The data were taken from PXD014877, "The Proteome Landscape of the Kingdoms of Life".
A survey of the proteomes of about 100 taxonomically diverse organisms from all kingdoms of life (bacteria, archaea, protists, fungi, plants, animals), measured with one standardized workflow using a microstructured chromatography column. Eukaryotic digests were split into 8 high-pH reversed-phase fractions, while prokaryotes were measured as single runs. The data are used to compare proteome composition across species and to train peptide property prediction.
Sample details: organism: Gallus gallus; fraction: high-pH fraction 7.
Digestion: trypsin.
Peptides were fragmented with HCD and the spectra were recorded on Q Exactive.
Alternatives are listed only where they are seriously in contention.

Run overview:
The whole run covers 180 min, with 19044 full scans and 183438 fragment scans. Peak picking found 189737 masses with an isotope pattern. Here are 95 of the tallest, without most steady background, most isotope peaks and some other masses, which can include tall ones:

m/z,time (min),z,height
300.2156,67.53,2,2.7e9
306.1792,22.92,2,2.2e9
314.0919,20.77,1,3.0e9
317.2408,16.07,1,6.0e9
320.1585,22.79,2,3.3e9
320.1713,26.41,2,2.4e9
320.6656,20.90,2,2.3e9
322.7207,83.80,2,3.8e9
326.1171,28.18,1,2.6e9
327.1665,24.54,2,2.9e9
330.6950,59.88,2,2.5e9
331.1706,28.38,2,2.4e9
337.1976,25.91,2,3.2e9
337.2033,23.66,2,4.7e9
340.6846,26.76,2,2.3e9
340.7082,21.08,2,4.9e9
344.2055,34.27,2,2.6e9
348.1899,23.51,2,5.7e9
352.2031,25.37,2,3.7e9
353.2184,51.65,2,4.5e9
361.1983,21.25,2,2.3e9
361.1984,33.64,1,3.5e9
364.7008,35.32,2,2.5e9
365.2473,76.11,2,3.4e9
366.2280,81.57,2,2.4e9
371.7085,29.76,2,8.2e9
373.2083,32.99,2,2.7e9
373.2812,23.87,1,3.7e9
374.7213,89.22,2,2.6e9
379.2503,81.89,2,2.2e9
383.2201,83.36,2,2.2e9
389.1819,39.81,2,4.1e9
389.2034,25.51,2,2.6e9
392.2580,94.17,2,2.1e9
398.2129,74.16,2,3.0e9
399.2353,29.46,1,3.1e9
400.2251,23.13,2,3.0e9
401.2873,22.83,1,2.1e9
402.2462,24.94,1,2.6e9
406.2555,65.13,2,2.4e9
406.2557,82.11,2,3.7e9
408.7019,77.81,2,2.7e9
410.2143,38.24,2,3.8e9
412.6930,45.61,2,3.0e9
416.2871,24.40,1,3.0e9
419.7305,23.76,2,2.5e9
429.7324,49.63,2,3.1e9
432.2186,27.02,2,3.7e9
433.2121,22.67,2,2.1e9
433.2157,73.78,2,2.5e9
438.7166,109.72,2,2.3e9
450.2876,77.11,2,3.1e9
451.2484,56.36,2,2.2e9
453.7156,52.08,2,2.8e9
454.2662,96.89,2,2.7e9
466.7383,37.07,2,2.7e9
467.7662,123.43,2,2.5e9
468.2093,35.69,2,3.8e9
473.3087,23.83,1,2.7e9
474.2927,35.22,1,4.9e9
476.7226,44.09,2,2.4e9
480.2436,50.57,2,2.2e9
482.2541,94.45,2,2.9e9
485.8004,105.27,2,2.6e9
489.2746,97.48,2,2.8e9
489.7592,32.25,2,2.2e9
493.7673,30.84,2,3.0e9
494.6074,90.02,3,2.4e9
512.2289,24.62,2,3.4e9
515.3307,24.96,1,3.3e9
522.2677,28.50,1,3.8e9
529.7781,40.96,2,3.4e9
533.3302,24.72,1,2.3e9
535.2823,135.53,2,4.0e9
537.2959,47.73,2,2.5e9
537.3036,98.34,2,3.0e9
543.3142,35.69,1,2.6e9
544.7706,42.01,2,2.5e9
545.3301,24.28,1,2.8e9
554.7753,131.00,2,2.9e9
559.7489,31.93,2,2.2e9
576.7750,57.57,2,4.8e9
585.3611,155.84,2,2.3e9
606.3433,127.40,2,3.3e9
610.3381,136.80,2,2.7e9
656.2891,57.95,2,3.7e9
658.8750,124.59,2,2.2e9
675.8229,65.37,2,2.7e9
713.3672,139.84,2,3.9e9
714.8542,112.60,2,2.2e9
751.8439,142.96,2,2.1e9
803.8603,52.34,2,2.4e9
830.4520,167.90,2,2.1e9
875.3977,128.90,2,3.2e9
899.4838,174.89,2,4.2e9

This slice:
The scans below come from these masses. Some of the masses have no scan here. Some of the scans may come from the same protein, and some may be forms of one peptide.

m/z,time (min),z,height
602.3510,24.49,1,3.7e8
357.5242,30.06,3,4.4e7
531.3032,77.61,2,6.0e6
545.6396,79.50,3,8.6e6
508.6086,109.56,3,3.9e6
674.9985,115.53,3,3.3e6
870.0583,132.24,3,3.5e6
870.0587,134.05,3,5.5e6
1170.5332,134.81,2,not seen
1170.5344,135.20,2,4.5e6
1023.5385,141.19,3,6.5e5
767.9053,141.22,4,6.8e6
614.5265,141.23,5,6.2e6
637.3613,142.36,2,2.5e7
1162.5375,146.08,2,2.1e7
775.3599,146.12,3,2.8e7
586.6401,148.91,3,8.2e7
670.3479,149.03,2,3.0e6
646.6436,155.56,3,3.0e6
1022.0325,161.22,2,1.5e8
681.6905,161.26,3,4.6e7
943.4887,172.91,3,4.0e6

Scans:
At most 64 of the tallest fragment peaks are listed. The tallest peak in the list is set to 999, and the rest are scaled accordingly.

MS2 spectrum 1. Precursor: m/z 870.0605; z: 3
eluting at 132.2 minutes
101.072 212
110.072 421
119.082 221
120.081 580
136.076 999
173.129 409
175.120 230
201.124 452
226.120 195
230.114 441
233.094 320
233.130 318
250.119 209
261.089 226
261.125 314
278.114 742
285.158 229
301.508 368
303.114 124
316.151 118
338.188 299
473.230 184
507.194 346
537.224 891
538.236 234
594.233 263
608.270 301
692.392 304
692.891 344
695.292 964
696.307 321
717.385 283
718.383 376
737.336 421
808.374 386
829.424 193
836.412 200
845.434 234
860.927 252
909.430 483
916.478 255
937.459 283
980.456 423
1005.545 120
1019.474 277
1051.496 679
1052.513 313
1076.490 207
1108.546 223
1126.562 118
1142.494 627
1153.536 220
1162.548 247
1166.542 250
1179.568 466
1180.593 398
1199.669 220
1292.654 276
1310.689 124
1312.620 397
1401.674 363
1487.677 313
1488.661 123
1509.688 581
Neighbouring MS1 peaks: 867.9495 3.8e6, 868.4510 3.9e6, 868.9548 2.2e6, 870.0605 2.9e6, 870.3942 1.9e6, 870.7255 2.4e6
Suggested sequence: YNPYMDSPQSIGFQATISAPHM[+15.9949]H
Conf.: very likely, 90%
Peak labels: 101.072 is Q immonium, 110.072 is H immonium, 120.081 is F immonium, 136.076 is Y immonium, 250.119 is a2, 261.089 is b2-17, 278.114 is b2, 303.114 is y2, 473.230 is y4-64, 507.194 is int. PYMD, 537.224 is y4, 538.236 is b4, 608.270 is y5, 695.292 is y6, 808.374 is y7, 845.434 is y8-64, 909.430 is y8, 980.456 is y9, 1153.536 is b21^2+, 1312.620 is y12

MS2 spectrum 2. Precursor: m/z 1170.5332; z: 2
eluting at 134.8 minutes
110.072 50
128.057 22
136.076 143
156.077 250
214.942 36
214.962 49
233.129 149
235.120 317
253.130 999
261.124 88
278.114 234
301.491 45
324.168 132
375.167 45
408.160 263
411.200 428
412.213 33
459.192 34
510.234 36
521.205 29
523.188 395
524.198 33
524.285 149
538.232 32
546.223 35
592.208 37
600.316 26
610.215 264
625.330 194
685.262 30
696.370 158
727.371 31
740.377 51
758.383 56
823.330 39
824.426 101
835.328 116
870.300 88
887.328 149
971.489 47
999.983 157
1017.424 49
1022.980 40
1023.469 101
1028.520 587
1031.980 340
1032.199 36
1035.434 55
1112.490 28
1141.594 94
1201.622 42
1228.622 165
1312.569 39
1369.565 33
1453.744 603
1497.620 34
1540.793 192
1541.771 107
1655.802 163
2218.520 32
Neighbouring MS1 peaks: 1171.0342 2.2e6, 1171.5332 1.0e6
Suggested sequence: YNPYM[+15.9949]DSPQSIGFQATISAPH
Conf.: near certain, 99%
Peak labels: 110.072 is H immonium, 136.076 is Y immonium, 156.077 is y1, 233.129 is int. PY-28, 235.120 is y2-18, 253.130 is y2, 261.124 is int. PY, 278.114 is b2, 324.168 is y3, 375.167 is b3, 408.160 is int. PYM[+15.9949], 411.200 is y4, 510.234 is a4, 521.205 is b4-17, 523.188 is int. PYM[+15.9949]D, 524.285 is y5, 538.232 is b4, 610.215 is int. PYM[+15.9949]DS, 625.330 is y6, 685.262 is b5, 696.370 is y7, 727.371 is y14^2+, 823.330 is b7-64, 824.426 is y8, 870.300 is b7-17, 887.328 is b7, 971.489 is y9, 999.983 is y19-64^2+, 1022.980 is y19-18^2+, 1023.469 is y19-17^2+, 1028.520 is y10, 1031.980 is y19^2+, 1141.594 is y11, 1228.622 is y12, 1312.569 is b11, 1369.565 is b12, 1453.744 is y14, 1540.793 is y15, 1655.802 is y16

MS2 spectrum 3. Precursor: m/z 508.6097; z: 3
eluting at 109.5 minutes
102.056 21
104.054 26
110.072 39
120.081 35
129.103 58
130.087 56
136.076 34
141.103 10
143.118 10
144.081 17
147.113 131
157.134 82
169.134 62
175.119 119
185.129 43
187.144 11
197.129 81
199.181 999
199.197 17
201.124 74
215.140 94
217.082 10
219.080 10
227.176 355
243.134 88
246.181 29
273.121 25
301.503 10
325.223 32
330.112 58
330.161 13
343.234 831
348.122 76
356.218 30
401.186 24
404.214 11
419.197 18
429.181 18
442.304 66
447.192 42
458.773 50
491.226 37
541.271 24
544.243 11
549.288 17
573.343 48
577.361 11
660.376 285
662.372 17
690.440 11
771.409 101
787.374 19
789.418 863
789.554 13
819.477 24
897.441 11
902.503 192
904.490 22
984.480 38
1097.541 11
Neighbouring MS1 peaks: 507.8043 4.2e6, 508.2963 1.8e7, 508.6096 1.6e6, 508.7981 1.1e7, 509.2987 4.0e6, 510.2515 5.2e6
Suggested sequence: ALELLSDQLHEGAK
Conf.: very likely, 85%
Peak labels: 102.056 is E immonium, 110.072 is H immonium, 129.103 is y1-18, 130.087 is y1-17, 147.113 is y1, 157.134 is a2, 185.129 is b2, 201.124 is y2-17, 404.214 is y4, 541.271 is y5, 549.288 is y10^2+, 897.441 is y8, 984.480 is y9, 1097.541 is y10

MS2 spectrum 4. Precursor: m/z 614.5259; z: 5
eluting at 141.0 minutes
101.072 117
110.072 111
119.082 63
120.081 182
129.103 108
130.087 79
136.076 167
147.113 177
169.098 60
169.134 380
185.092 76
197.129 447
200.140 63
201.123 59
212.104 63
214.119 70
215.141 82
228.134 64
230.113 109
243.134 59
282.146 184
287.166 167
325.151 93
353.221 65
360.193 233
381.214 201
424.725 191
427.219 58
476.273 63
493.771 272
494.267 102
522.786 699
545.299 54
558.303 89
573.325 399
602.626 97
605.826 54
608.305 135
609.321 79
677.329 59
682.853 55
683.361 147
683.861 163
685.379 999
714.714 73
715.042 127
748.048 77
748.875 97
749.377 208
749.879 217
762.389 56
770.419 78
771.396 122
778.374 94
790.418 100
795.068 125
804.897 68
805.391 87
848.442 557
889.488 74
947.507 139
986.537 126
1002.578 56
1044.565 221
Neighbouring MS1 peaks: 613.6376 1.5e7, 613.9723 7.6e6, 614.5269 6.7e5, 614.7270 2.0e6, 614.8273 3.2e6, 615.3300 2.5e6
Suggested sequence: LEHDLSTIQALSAVHRPDAEGAAIPSLEK
Conf.: very likely, 90%
Peak labels: 101.072 is Q immonium, 110.072 is H immonium, 129.103 is y1-18, 130.087 is y1-17, 147.113 is y1, 215.141 is a2, 243.134 is b2, 287.166 is y5^2+, 476.273 is y4, 573.325 is y5, 608.305 is b5, 677.329 is b6-18, 771.396 is b22^3+, 778.374 is b7-18, 795.068 is b23^3+

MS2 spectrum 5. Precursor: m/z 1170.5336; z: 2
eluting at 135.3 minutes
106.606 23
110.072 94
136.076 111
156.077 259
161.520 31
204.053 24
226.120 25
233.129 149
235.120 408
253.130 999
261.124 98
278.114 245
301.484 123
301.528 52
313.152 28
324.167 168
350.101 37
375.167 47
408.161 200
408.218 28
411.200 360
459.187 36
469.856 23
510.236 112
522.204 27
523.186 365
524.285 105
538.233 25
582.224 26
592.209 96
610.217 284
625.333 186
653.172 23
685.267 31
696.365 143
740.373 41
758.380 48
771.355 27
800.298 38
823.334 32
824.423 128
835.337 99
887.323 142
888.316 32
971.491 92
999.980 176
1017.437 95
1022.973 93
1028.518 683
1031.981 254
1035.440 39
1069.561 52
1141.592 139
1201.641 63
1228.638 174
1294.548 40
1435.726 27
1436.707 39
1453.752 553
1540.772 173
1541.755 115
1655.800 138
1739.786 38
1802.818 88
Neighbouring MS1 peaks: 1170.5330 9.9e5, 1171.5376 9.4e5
Same precursor as scan 2. Recurring here: scan 2's y9, y10, y11, y12, y14, y15, y16 and y19^2+.
Suggested sequence: YNPYM[+15.9949]DSPQSIGFQATISAPH
Conf.: near certain, 99%
Peak labels: 110.072 is H immonium, 136.076 is Y immonium, 156.077 is y1, 226.120 is int. PQ, 233.129 is int. PY-28, 235.120 is y2-18, 253.130 is y2, 261.124 is int. PY, 278.114 is b2, 313.152 is int. SPQ, 324.167 is y3, 350.101 is int. M[+15.9949]DS, 375.167 is b3, 408.161 is int. PYM[+15.9949], 411.200 is y4, 510.236 is a4, 522.204 is int. NPYM[+15.9949], 523.186 is int. PYM[+15.9949]D, 524.285 is y5, 538.233 is b4, 610.217 is int. PYM[+15.9949]DS, 625.333 is y6, 685.267 is b5, 696.365 is y7, 800.298 is b6, 824.423 is y8, 887.323 is b7, 971.491 is y9, 999.980 is y19-64^2+, 1022.973 is y19-18^2+, 1028.518 is y10, 1031.981 is y19^2+, 1141.592 is y11, 1228.638 is y12, 1294.548 is b11-18, 1435.726 is y14-18, 1436.707 is y14-17, 1453.752 is y14, 1540.772 is y15, 1655.800 is y16, 1802.818 is y17

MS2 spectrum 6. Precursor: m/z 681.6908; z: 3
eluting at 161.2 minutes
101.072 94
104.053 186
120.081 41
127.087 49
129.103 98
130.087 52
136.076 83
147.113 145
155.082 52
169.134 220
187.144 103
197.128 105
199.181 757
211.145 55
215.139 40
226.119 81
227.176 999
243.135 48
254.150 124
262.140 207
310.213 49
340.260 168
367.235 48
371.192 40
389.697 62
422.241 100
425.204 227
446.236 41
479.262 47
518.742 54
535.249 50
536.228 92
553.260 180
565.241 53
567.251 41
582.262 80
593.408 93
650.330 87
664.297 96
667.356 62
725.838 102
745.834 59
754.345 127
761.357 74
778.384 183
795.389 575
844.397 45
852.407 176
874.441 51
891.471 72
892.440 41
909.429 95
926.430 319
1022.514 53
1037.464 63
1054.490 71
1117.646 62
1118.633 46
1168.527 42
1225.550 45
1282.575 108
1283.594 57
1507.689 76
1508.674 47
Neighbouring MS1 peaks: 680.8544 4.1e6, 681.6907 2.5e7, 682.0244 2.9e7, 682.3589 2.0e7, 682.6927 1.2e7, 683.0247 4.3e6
Suggested sequence: LILPVGPAGGNQMLEQYDK
Conf.: near certain, 99%
Peak labels: 101.072 is Q immonium, 104.053 is M immonium, 127.087 is int. GP-28, 129.103 is y1-18, 130.087 is y1-17, 136.076 is Y immonium, 147.113 is y1, 155.082 is int. GP, 169.134 is int. PV-28, 197.128 is int. PV, 199.181 is a2, 211.145 is int. LP, 215.139 is int. LE-28, 226.119 is int. GPA, 227.176 is b2, 243.135 is int. LE, 254.150 is int. PVG, 262.140 is y2, 310.213 is int. LPV, 340.260 is b3, 367.235 is int. LPVG, 371.192 is int. LEQ, 422.241 is int. PVGPA, 425.204 is y3, 479.262 is int. PVGPAG, 518.742 is y8-18^2+, 535.249 is y4-18, 553.260 is y4, 593.408 is b6, 664.297 is y5-18, 725.838 is y13^2+, 745.834 is y14-17^2+, 754.345 is y14^2+, 795.389 is y6, 852.407 is y16^2+, 926.430 is y7, 1037.464 is y8-17, 1054.490 is y8, 1117.646 is b12, 1168.527 is y9, 1225.550 is y10, 1282.575 is y11, 1507.689 is y14

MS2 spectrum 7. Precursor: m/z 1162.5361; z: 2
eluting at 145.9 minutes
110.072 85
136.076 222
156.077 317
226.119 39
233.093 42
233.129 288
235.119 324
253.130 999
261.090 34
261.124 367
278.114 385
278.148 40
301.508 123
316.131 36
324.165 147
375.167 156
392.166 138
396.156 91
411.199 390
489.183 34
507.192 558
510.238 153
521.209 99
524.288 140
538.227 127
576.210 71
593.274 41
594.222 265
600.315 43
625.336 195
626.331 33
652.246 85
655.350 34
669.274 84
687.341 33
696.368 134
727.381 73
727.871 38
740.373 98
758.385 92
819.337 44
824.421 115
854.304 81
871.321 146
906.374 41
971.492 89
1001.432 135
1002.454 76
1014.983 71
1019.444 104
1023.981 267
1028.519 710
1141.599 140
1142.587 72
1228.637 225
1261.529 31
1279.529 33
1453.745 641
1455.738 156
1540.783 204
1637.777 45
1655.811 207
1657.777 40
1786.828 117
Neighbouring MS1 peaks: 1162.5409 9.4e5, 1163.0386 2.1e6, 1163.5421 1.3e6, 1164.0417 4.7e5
Relative to scan 2, the neutral mass is about 15.99 Da lighter. Shared peaks include scan 2's y9, y10, y11, y12, y14, y14^2+, y15 and y16. Moved by the same mass, divided by the ion's charge: scan 2's b5 to 669.274, b7 to 871.321, y19^2+ to 1023.981.
Suggested sequence: YNPYMDSPQSIGFQATISAPH
Conf.: near certain, 99%
Peak labels: 110.072 is H immonium, 136.076 is Y immonium, 156.077 is y1, 226.119 is int. PQ, 233.129 is int. PY-28, 235.119 is y2-18, 253.130 is y2, 261.090 is b2-17, 261.124 is int. PY, 278.114 is b2, 324.165 is y3, 375.167 is b3, 392.166 is int. PYM, 411.199 is y4, 507.192 is int. PYMD, 510.238 is a4, 521.209 is b4-17, 524.288 is y5, 538.227 is b4, 594.222 is int. PYMDS, 625.336 is y6, 652.246 is b5-17, 669.274 is b5, 696.368 is y7, 727.381 is y14^2+, 824.421 is y8, 854.304 is b7-17, 871.321 is b7, 971.492 is y9, 1014.983 is y19-18^2+, 1023.981 is y19^2+, 1028.519 is y10, 1141.599 is y11, 1228.637 is y12, 1279.529 is b11-17, 1453.745 is y14, 1540.783 is y15, 1637.777 is y16-18, 1655.811 is y16, 1786.828 is y17

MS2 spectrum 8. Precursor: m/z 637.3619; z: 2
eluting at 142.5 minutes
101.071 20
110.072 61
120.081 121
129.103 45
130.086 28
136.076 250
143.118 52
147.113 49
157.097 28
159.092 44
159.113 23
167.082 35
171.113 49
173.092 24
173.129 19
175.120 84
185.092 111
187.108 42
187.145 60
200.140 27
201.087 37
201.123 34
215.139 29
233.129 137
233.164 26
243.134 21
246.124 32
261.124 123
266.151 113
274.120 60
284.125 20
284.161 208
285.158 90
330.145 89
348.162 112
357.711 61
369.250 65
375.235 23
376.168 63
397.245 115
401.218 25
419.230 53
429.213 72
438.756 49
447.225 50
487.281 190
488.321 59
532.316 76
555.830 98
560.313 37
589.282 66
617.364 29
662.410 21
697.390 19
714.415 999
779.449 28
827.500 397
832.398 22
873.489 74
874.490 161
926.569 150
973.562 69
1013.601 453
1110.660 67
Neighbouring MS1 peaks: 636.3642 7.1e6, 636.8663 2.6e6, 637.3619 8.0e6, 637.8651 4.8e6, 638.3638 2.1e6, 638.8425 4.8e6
Suggested sequence: YPSVLPEITVR
Conf.: near certain, 99%
Peak labels: 136.076 is Y immonium, 157.097 is int. PS-28, 159.113 is int. SV-28, 167.082 is int. PS-18, 173.129 is int. TV-28, 175.120 is y1, 185.092 is int. PS, 187.108 is int. SV, 187.145 is int. IT-28, 201.123 is int. TV, 215.139 is int. IT, 233.129 is a2, 243.134 is int. EI, 261.124 is b2, 266.151 is int. PSV-18, 284.161 is int. PSV, 330.145 is b3-18, 357.711 is y6^2+, 375.235 is y3, 397.245 is int. PSVL, 419.230 is a4, 429.213 is b4-18, 447.225 is b4, 488.321 is y4, 532.316 is a5, 555.830 is y10^2+, 560.313 is b5, 617.364 is y5, 697.390 is y6-17, 714.415 is y6, 827.500 is y7, 926.569 is y8, 1013.601 is y9, 1110.660 is y10

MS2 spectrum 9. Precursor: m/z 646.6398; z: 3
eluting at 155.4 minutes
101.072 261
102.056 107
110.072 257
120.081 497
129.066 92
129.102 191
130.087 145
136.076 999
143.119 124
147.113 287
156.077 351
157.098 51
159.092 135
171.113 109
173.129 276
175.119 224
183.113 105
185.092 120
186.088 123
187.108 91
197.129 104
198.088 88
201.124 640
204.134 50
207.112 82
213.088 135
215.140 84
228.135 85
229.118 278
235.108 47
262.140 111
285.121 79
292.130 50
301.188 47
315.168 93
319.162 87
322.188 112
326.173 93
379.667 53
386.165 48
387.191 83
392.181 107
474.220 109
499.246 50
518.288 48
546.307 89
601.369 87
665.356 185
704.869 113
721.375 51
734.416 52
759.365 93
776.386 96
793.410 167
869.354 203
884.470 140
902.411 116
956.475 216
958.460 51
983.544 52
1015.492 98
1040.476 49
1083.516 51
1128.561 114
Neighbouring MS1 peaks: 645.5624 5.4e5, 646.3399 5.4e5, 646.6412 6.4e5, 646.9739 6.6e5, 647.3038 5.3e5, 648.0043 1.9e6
Suggested sequence: GNHM[+15.9949]DLGQLYQFLEEK
Conf.: very likely, 90%
Peak labels: 101.072 is Q immonium, 102.056 is E immonium, 110.072 is H immonium, 120.081 is F immonium, 129.102 is y1-18, 130.087 is y1-17, 136.076 is Y immonium, 147.113 is y1, 387.191 is y3-18, 518.288 is y4, 665.356 is y5, 776.386 is y6-17, 793.410 is y6, 869.354 is b8, 956.475 is y7

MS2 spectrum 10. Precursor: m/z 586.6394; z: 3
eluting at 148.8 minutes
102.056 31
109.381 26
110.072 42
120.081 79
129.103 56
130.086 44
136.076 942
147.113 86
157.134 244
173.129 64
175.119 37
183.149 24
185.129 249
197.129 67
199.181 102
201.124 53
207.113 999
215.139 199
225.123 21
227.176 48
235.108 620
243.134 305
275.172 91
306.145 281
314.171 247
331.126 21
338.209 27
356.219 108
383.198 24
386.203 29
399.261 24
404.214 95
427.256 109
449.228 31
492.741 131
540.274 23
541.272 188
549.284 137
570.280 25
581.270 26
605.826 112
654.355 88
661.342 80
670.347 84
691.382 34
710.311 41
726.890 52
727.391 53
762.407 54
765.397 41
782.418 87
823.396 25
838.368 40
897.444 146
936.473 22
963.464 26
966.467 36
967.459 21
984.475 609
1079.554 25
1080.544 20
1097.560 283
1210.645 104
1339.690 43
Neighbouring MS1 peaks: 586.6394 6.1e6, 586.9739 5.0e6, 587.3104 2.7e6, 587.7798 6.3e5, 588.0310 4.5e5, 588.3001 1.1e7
Relative to scan 3, this peptide measures about 234.09 Da heavier. The peaks in common include that scan's y1, y4, y5, y8, y9, y10 and y10^2+.
Suggested sequence: AYALELLSDQLHEGAK
Conf.: near certain, 99%
Peak labels: 102.056 is E immonium, 110.072 is H immonium, 129.103 is y1-18, 130.086 is y1-17, 136.076 is Y immonium, 147.113 is y1, 157.134 is int. AL-28, 185.129 is int. AL, 199.181 is int. LL-28, 201.124 is y2-17, 207.113 is a2, 215.139 is int. LE-28, 225.123 is int. LE-18, 227.176 is int. LL, 235.108 is b2, 243.134 is int. LE, 275.172 is y3, 306.145 is b3, 314.171 is int. ALE, 331.126 is int. SDQ, 338.209 is int. LEL-18, 356.219 is int. LEL, 383.198 is y7-17^2+, 386.203 is y4-18, 404.214 is y4, 427.256 is int. ALEL, 449.228 is y8^2+, 492.741 is y9^2+, 540.274 is y10-18^2+, 541.272 is y5, 549.284 is y10^2+, 605.826 is y11^2+, 654.355 is y6, 661.342 is y12-18^2+, 670.347 is y12^2+, 726.890 is y13^2+, 727.391 is y13^2+ isotope, 762.407 is y14^2+, 765.397 is y7-17, 782.418 is y7, 897.444 is y8, 966.467 is y9-18, 984.475 is y9, 1079.554 is y10-18, 1097.560 is y10, 1210.645 is y11, 1339.690 is y12

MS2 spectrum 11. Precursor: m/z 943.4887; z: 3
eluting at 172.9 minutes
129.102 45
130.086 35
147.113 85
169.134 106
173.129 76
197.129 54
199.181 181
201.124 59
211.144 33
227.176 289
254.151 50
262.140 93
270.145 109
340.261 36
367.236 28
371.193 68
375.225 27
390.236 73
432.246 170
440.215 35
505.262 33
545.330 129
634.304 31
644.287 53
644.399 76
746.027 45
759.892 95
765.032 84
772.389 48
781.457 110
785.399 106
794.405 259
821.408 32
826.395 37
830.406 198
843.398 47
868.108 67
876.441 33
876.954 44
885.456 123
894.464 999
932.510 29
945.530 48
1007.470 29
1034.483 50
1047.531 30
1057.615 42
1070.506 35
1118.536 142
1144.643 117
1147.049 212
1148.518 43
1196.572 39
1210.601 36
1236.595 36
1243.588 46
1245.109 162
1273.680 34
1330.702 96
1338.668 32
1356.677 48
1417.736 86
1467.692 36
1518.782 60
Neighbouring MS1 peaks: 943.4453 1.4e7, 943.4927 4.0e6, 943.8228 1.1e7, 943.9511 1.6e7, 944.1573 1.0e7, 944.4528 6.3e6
Compared with scan 6, this peptide measures about 785.39 Da heavier. The peaks in common include that scan's b2, b3 and y1. Shifted by that mass, divided by the ion's charge: that scan's y2 to 1047.531 (y9 here), y3 to 1210.601 (y10 here), y4 to 1338.668 (y11 here), y13^2+ to 1118.536 (y20^2+ here), y14^2+ to 1147.049 (y21^2+ here).
Suggested sequence: LILPVGPAGGNQMLEQYDK[+57.0215]LEDGSVK
Conf.: likely, 70%
Peak labels: 129.102 is y1-18, 130.086 is y1-17, 147.113 is y1, 199.181 is a2, 227.176 is b2, 254.151 is int. PVG, 340.261 is b3, 367.236 is int. LPVG, 371.193 is int. LEQ, 390.236 is y4, 505.262 is y5, 634.304 is y6, 830.406 is y23^3+, 932.510 is y8, 1034.483 is y18^2+, 1047.531 is y9, 1118.536 is y20^2+, 1147.049 is y21^2+, 1196.572 is y22^2+, 1210.601 is y10, 1236.595 is y23-17^2+, 1245.109 is y23^2+, 1338.668 is y11, 1467.692 is y12

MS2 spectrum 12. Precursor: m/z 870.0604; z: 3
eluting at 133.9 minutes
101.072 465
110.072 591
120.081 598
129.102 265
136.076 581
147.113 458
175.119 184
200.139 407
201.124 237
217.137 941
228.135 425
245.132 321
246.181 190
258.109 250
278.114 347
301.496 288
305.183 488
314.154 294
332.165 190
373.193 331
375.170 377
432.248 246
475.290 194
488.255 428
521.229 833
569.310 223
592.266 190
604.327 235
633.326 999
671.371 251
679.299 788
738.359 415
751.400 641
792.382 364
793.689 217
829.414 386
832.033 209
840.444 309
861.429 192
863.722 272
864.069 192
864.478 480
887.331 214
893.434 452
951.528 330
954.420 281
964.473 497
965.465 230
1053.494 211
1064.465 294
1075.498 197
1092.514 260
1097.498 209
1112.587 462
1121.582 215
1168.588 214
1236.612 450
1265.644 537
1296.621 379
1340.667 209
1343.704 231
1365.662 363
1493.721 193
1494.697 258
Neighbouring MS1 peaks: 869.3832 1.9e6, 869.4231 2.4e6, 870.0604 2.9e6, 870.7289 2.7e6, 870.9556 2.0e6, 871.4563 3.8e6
Against scan 5, this peptide measures about 268.11 Da heavier. Shared peaks include scan 5's b2, b3 and b7. Moved by the same mass: that scan's y2 to 521.229 (y4 here), y3 to 592.266 (y5 here), y4 to 679.299 (y6 here), y5 to 792.382 (y7 here), y6 to 893.434 (y8 here).
Suggested sequence: YNPYM[+15.9949]DSPQSIGFQATISAPHMH
Conf.: near certain, 99%
Peak labels: 101.072 is Q immonium, 110.072 is H immonium, 120.081 is F immonium, 136.076 is Y immonium, 278.114 is b2, 375.170 is b3, 521.229 is y4, 592.266 is y5, 679.299 is y6, 792.382 is y7, 861.429 is y16^2+, 864.069 is precursor-18^3+, 887.331 is b7, 893.434 is y8, 964.473 is y9, 1075.498 is y10-17, 1092.514 is y10, 1296.621 is y12

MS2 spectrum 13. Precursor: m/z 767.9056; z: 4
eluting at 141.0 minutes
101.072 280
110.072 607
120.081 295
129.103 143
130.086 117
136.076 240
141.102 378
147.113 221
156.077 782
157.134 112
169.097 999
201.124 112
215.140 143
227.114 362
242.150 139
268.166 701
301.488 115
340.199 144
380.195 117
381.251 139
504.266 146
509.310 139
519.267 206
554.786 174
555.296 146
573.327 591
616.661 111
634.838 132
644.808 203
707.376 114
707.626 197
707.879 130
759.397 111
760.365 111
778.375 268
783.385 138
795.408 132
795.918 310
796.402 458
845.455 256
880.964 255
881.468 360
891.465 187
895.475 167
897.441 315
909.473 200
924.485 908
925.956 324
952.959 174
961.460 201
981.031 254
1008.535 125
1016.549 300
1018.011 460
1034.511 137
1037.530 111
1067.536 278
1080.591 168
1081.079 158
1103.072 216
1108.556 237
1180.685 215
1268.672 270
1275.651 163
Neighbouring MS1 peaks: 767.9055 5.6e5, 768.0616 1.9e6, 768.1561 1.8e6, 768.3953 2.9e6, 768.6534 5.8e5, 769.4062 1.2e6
Suggested sequence: LEHDLSTIQALSAVHRPDAEGAAIPSLEK
Conf.: very likely, 90%
Peak labels: 101.072 is Q immonium, 110.072 is H immonium, 129.103 is y1-18, 130.086 is y1-17, 147.113 is y1, 215.140 is a2, 380.195 is b3, 519.267 is b9^2+, 554.786 is b10^2+, 573.327 is y5, 616.661 is y18^3+, 707.376 is y27^4+, 707.626 is y27^4+ isotope, 707.879 is y27^4+ 2nd isotope, 778.375 is b7-18, 795.918 is y15^2+, 845.455 is y16^2+, 880.964 is y17^2+, 881.468 is y17^2+ isotope, 891.465 is b8-18, 909.473 is b8, 924.485 is y18^2+, 981.031 is y19^2+, 1016.549 is y20^2+, 1037.530 is b9, 1080.591 is y21^2+, 1108.556 is b10

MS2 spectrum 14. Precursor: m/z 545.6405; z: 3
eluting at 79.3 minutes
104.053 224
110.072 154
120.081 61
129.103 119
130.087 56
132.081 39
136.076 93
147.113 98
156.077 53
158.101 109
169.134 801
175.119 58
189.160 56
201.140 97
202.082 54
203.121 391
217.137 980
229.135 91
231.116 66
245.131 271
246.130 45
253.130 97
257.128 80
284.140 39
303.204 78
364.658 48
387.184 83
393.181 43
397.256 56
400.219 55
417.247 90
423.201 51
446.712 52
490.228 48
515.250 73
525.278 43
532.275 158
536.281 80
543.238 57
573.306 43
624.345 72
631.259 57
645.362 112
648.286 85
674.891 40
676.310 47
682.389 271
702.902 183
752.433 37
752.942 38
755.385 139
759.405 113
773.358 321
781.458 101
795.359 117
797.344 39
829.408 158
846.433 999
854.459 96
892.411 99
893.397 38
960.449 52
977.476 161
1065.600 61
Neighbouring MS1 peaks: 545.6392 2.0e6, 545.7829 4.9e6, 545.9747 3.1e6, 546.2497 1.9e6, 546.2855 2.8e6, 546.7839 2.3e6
Suggested sequence: MVGPK[+57.0215]GQVVGIDHIK
Conf.: likely, 70%
Peak labels: 104.053 is M immonium, 110.072 is H immonium, 129.103 is y1-18, 130.087 is y1-17, 147.113 is y1, 203.121 is a2, 231.116 is b2, 397.256 is y3, 423.201 is int. GIDH, 682.389 is y6, 702.902 is y13^2+, 752.433 is y14^2+, 755.385 is b7, 781.458 is y7, 854.459 is b8, 1065.600 is y10

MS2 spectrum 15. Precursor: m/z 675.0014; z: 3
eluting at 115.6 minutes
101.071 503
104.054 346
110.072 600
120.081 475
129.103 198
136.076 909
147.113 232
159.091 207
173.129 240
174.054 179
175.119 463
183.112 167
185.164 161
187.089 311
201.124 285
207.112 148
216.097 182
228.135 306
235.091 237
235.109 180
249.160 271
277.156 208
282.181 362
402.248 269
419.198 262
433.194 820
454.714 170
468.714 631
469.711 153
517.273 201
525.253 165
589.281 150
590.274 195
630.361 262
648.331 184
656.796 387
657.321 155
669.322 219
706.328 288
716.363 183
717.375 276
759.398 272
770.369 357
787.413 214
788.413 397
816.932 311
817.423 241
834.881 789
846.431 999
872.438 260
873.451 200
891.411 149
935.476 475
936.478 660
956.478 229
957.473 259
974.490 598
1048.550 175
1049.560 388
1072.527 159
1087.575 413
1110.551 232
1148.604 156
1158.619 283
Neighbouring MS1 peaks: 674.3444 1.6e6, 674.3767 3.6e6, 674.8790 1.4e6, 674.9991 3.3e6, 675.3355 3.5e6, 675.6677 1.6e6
Suggested sequence: MMQHTVHALQSELDNLR
Conf.: near certain, 99%
Peak labels: 101.071 is Q immonium, 104.054 is M immonium, 110.072 is H immonium, 173.129 is int. TV-28, 175.119 is y1, 183.112 is int. TV-18, 201.124 is int. TV, 216.097 is int. QS, 228.135 is int. NL, 235.091 is a2, 402.248 is y3, 433.194 is b7^2+, 468.714 is b8^2+, 517.273 is y4, 525.253 is b9^2+, 589.281 is b10^2+, 630.361 is y5, 648.331 is y11^2+, 669.322 is precursor-17^3+, 759.398 is y6, 816.932 is y14^2+, 846.431 is y7, 872.438 is y15-17^2+, 956.478 is y8-18, 957.473 is y8-17, 974.490 is y8, 1087.575 is y9, 1158.619 is y10

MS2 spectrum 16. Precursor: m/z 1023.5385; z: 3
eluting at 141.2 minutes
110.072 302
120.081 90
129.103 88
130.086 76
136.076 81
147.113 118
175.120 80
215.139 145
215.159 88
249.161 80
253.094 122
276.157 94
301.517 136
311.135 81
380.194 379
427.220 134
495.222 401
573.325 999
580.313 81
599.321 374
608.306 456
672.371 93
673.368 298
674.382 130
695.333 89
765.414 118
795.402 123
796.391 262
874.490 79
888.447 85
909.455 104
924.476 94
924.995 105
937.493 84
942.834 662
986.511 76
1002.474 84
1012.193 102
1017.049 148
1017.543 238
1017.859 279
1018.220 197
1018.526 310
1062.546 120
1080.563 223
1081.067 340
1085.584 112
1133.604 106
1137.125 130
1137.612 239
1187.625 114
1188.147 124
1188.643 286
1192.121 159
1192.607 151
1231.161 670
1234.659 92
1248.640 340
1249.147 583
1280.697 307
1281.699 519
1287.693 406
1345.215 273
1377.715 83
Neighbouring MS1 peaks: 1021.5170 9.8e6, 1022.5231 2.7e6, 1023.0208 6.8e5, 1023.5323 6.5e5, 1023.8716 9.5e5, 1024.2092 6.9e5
Same neutral mass as scan 13, at another charge and at about the same time. The peaks in common include that scan's b3, b8, y1, y5 and y18^2+.
Suggested sequence: LEHDLSTIQALSAVHRPDAEGAAIPSLEK
Conf.: very likely, 90%
Peak labels: 110.072 is H immonium, 129.103 is y1-18, 130.086 is y1-17, 147.113 is y1, 215.139 is a2, 253.094 is int. HD, 276.157 is y2, 380.194 is b3, 427.220 is int. PSLE, 495.222 is b4, 573.325 is y5, 580.313 is a5, 608.306 is b5, 695.333 is b6, 796.391 is b7, 909.455 is b8, 924.476 is y18^2+, 942.834 is y27^3+, 1017.543 is precursor-18^3+, 1017.859 is precursor-17^3+, 1080.563 is y21^2+, 1081.067 is y21^2+ isotope, 1085.584 is y11, 1137.125 is y22^2+, 1187.625 is y23^2+, 1192.121 is b23^2+, 1231.161 is y24^2+, 1248.640 is b24^2+, 1249.147 is b24^2+ isotope, 1287.693 is y25^2+, 1345.215 is y26^2+

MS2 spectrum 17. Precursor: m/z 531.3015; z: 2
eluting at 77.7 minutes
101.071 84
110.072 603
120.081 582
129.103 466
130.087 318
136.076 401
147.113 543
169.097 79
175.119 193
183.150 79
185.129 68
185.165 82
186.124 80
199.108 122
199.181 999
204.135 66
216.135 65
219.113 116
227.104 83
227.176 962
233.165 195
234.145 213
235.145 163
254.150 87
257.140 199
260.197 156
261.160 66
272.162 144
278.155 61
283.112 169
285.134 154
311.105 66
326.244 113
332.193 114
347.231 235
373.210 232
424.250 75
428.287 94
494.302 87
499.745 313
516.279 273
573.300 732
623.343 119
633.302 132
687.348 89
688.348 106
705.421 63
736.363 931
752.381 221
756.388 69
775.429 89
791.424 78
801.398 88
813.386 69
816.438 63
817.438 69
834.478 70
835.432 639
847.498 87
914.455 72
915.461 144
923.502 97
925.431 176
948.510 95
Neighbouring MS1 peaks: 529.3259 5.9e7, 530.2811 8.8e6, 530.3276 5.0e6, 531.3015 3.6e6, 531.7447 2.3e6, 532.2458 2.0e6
Suggested sequence: LLVYGPSGAGK
Conf.: near certain, 99%
Peak labels: 129.103 is y1-18, 130.087 is y1-17, 136.076 is Y immonium, 147.113 is y1, 186.124 is y2-18, 199.181 is a2, 204.135 is y2, 227.176 is b2, 326.244 is b3, 332.193 is y4, 516.279 is y6, 573.300 is y7, 736.363 is y8, 835.432 is y9, 948.510 is y10

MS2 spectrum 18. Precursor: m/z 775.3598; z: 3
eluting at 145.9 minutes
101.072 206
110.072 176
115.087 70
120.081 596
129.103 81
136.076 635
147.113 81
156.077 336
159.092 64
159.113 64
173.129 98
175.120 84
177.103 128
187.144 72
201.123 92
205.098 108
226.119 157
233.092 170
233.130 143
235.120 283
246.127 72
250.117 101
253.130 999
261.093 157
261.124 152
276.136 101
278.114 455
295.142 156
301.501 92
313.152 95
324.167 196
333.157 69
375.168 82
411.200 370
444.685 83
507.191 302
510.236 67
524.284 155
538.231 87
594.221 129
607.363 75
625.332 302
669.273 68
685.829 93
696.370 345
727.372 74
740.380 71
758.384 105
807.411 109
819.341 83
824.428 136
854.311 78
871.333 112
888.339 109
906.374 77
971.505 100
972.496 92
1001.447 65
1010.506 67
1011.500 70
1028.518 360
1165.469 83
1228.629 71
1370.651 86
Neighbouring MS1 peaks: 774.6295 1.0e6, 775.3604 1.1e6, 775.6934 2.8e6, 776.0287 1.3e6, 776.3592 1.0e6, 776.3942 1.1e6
The same neutral mass as scan 7, at another charge and at about the same time. Shared peaks include that scan's y5, y6, y7, y8, y9, y10, y12 and y14^2+.
Suggested sequence: YNPYMDSPQSIGFQATISAPH
Conf.: near certain, 99%
Peak labels: 101.072 is Q immonium, 110.072 is H immonium, 120.081 is F immonium, 136.076 is Y immonium, 156.077 is y1, 173.129 is int. SI-28, 177.103 is int. GF-28, 201.123 is int. SI, 205.098 is int. GF, 226.119 is int. PQ, 233.130 is int. PY-28, 235.120 is y2-18, 250.117 is a2, 253.130 is y2, 261.124 is int. PY, 276.136 is int. FQ, 278.114 is b2, 295.142 is int. SPQ-18, 313.152 is int. SPQ, 324.167 is y3, 333.157 is int. GFQ, 375.168 is b3, 411.200 is y4, 507.191 is int. PYMD, 510.236 is a4, 524.284 is y5, 538.231 is b4, 594.221 is int. PYMDS, 625.332 is y6, 669.273 is b5, 696.370 is y7, 727.372 is y14^2+, 824.428 is y8, 854.311 is b7-17, 871.333 is b7, 971.505 is y9, 1010.506 is y10-18, 1011.500 is y10-17, 1028.518 is y10, 1165.469 is b10-18, 1228.629 is y12

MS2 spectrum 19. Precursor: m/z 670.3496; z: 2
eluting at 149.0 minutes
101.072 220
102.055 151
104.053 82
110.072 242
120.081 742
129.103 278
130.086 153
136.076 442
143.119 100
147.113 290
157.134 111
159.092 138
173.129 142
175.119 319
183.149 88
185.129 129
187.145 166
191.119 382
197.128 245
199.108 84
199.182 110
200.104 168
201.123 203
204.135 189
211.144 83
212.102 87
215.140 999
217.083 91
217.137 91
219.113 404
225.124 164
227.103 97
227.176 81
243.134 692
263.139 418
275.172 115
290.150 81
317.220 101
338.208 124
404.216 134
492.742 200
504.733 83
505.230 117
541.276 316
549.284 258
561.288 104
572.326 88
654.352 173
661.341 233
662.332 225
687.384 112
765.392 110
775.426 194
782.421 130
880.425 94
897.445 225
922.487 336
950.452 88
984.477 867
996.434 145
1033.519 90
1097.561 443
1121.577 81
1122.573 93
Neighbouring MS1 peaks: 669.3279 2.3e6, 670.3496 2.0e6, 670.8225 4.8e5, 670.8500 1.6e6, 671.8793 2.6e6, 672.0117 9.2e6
Relative to scan 3, this peptide measures about 184.12 Da lighter. Recurring here: scan 3's y1, y4, y5, y8, y9, y10 and y10^2+.
Suggested sequence: ELLSDQLHEGAK
Conf.: near certain, 99%
Peak labels: 101.072 is Q immonium, 102.055 is a1, 110.072 is H immonium, 129.103 is y1-18, 130.086 is y1-17, 147.113 is y1, 199.182 is int. LL-28, 201.123 is y2-17, 215.140 is a2, 225.124 is b2-18, 227.176 is int. LL, 243.134 is b2, 275.172 is y3, 338.208 is b3-18, 404.216 is y4, 492.742 is y9^2+, 541.276 is y5, 549.284 is y10^2+, 654.352 is y6, 661.341 is precursor-18^2+, 765.392 is y7-17, 782.421 is y7, 880.425 is y8-17, 897.445 is y8, 984.477 is y9, 1097.561 is y10

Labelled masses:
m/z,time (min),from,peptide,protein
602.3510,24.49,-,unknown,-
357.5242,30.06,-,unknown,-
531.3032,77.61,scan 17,LLVYGPSGAGK,Replication factor C subunit 3 (Q5ZJP0)
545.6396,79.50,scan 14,MVGPK[+57.0215]GQVVGIDHIK (uncertain),"PCMT1, if the peptide is right"
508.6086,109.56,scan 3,ALELLSDQLHEGAK,PCMT1
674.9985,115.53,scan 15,MMQHTVHALQSELDNLR,CUX1
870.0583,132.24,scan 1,YNPYMDSPQSIGFQATISAPHM[+15.9949]H,PCMT1
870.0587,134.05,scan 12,YNPYM[+15.9949]DSPQSIGFQATISAPHMH,PCMT1
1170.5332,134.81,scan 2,YNPYM[+15.9949]DSPQSIGFQATISAPH,PCMT1
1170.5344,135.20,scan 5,YNPYM[+15.9949]DSPQSIGFQATISAPH,PCMT1
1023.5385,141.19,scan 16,LEHDLSTIQALSAVHRPDAEGAAIPSLEK,CUX1
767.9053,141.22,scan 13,LEHDLSTIQALSAVHRPDAEGAAIPSLEK,CUX1
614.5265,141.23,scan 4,LEHDLSTIQALSAVHRPDAEGAAIPSLEK,CUX1
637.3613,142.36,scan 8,YPSVLPEITVR,RWDD2B
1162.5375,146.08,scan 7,YNPYMDSPQSIGFQATISAPH,PCMT1
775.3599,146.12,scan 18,YNPYMDSPQSIGFQATISAPH,PCMT1
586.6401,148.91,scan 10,AYALELLSDQLHEGAK,PCMT1
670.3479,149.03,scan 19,ELLSDQLHEGAK,PCMT1
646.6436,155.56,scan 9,GNHM[+15.9949]DLGQLYQFLEEK,RWDD2B
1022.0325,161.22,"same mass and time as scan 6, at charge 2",LILPVGPAGGNQMLEQYDK,PCMT1 (or a close relative)
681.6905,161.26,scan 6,LILPVGPAGGNQMLEQYDK,PCMT1 (or a close relative)
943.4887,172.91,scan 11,LILPVGPAGGNQMLEQYDK[+57.0215]LEDGSVK (uncertain),"PCMT1, if the peptide is right"

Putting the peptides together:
- Scans 1, 2, 3, 5, 6, 7, 10, 12, 18 and 19: 6 peptides of Protein-L-isoaspartate(D-aspartate) O-methyltransferase (PCMT1, Q5F3N1). These scans cover residues 43-81 and 179-197 of its 228 residues. 1 of the peptides could also come from a close relative. Scans 11 and 14 may belong here too.
- Scans 4, 13, 15 and 16: 2 peptides of Protein CASP (CUX1, A0A8V1AJB3). These scans cover residues 445-473 and 528-544 of its 680 residues.
- Scans 8 and 9: 2 peptides of RWD domain containing 2B (RWDD2B, A0A8V0YCA7). These scans cover residues 99-109 and 279-294 of its 309 residues.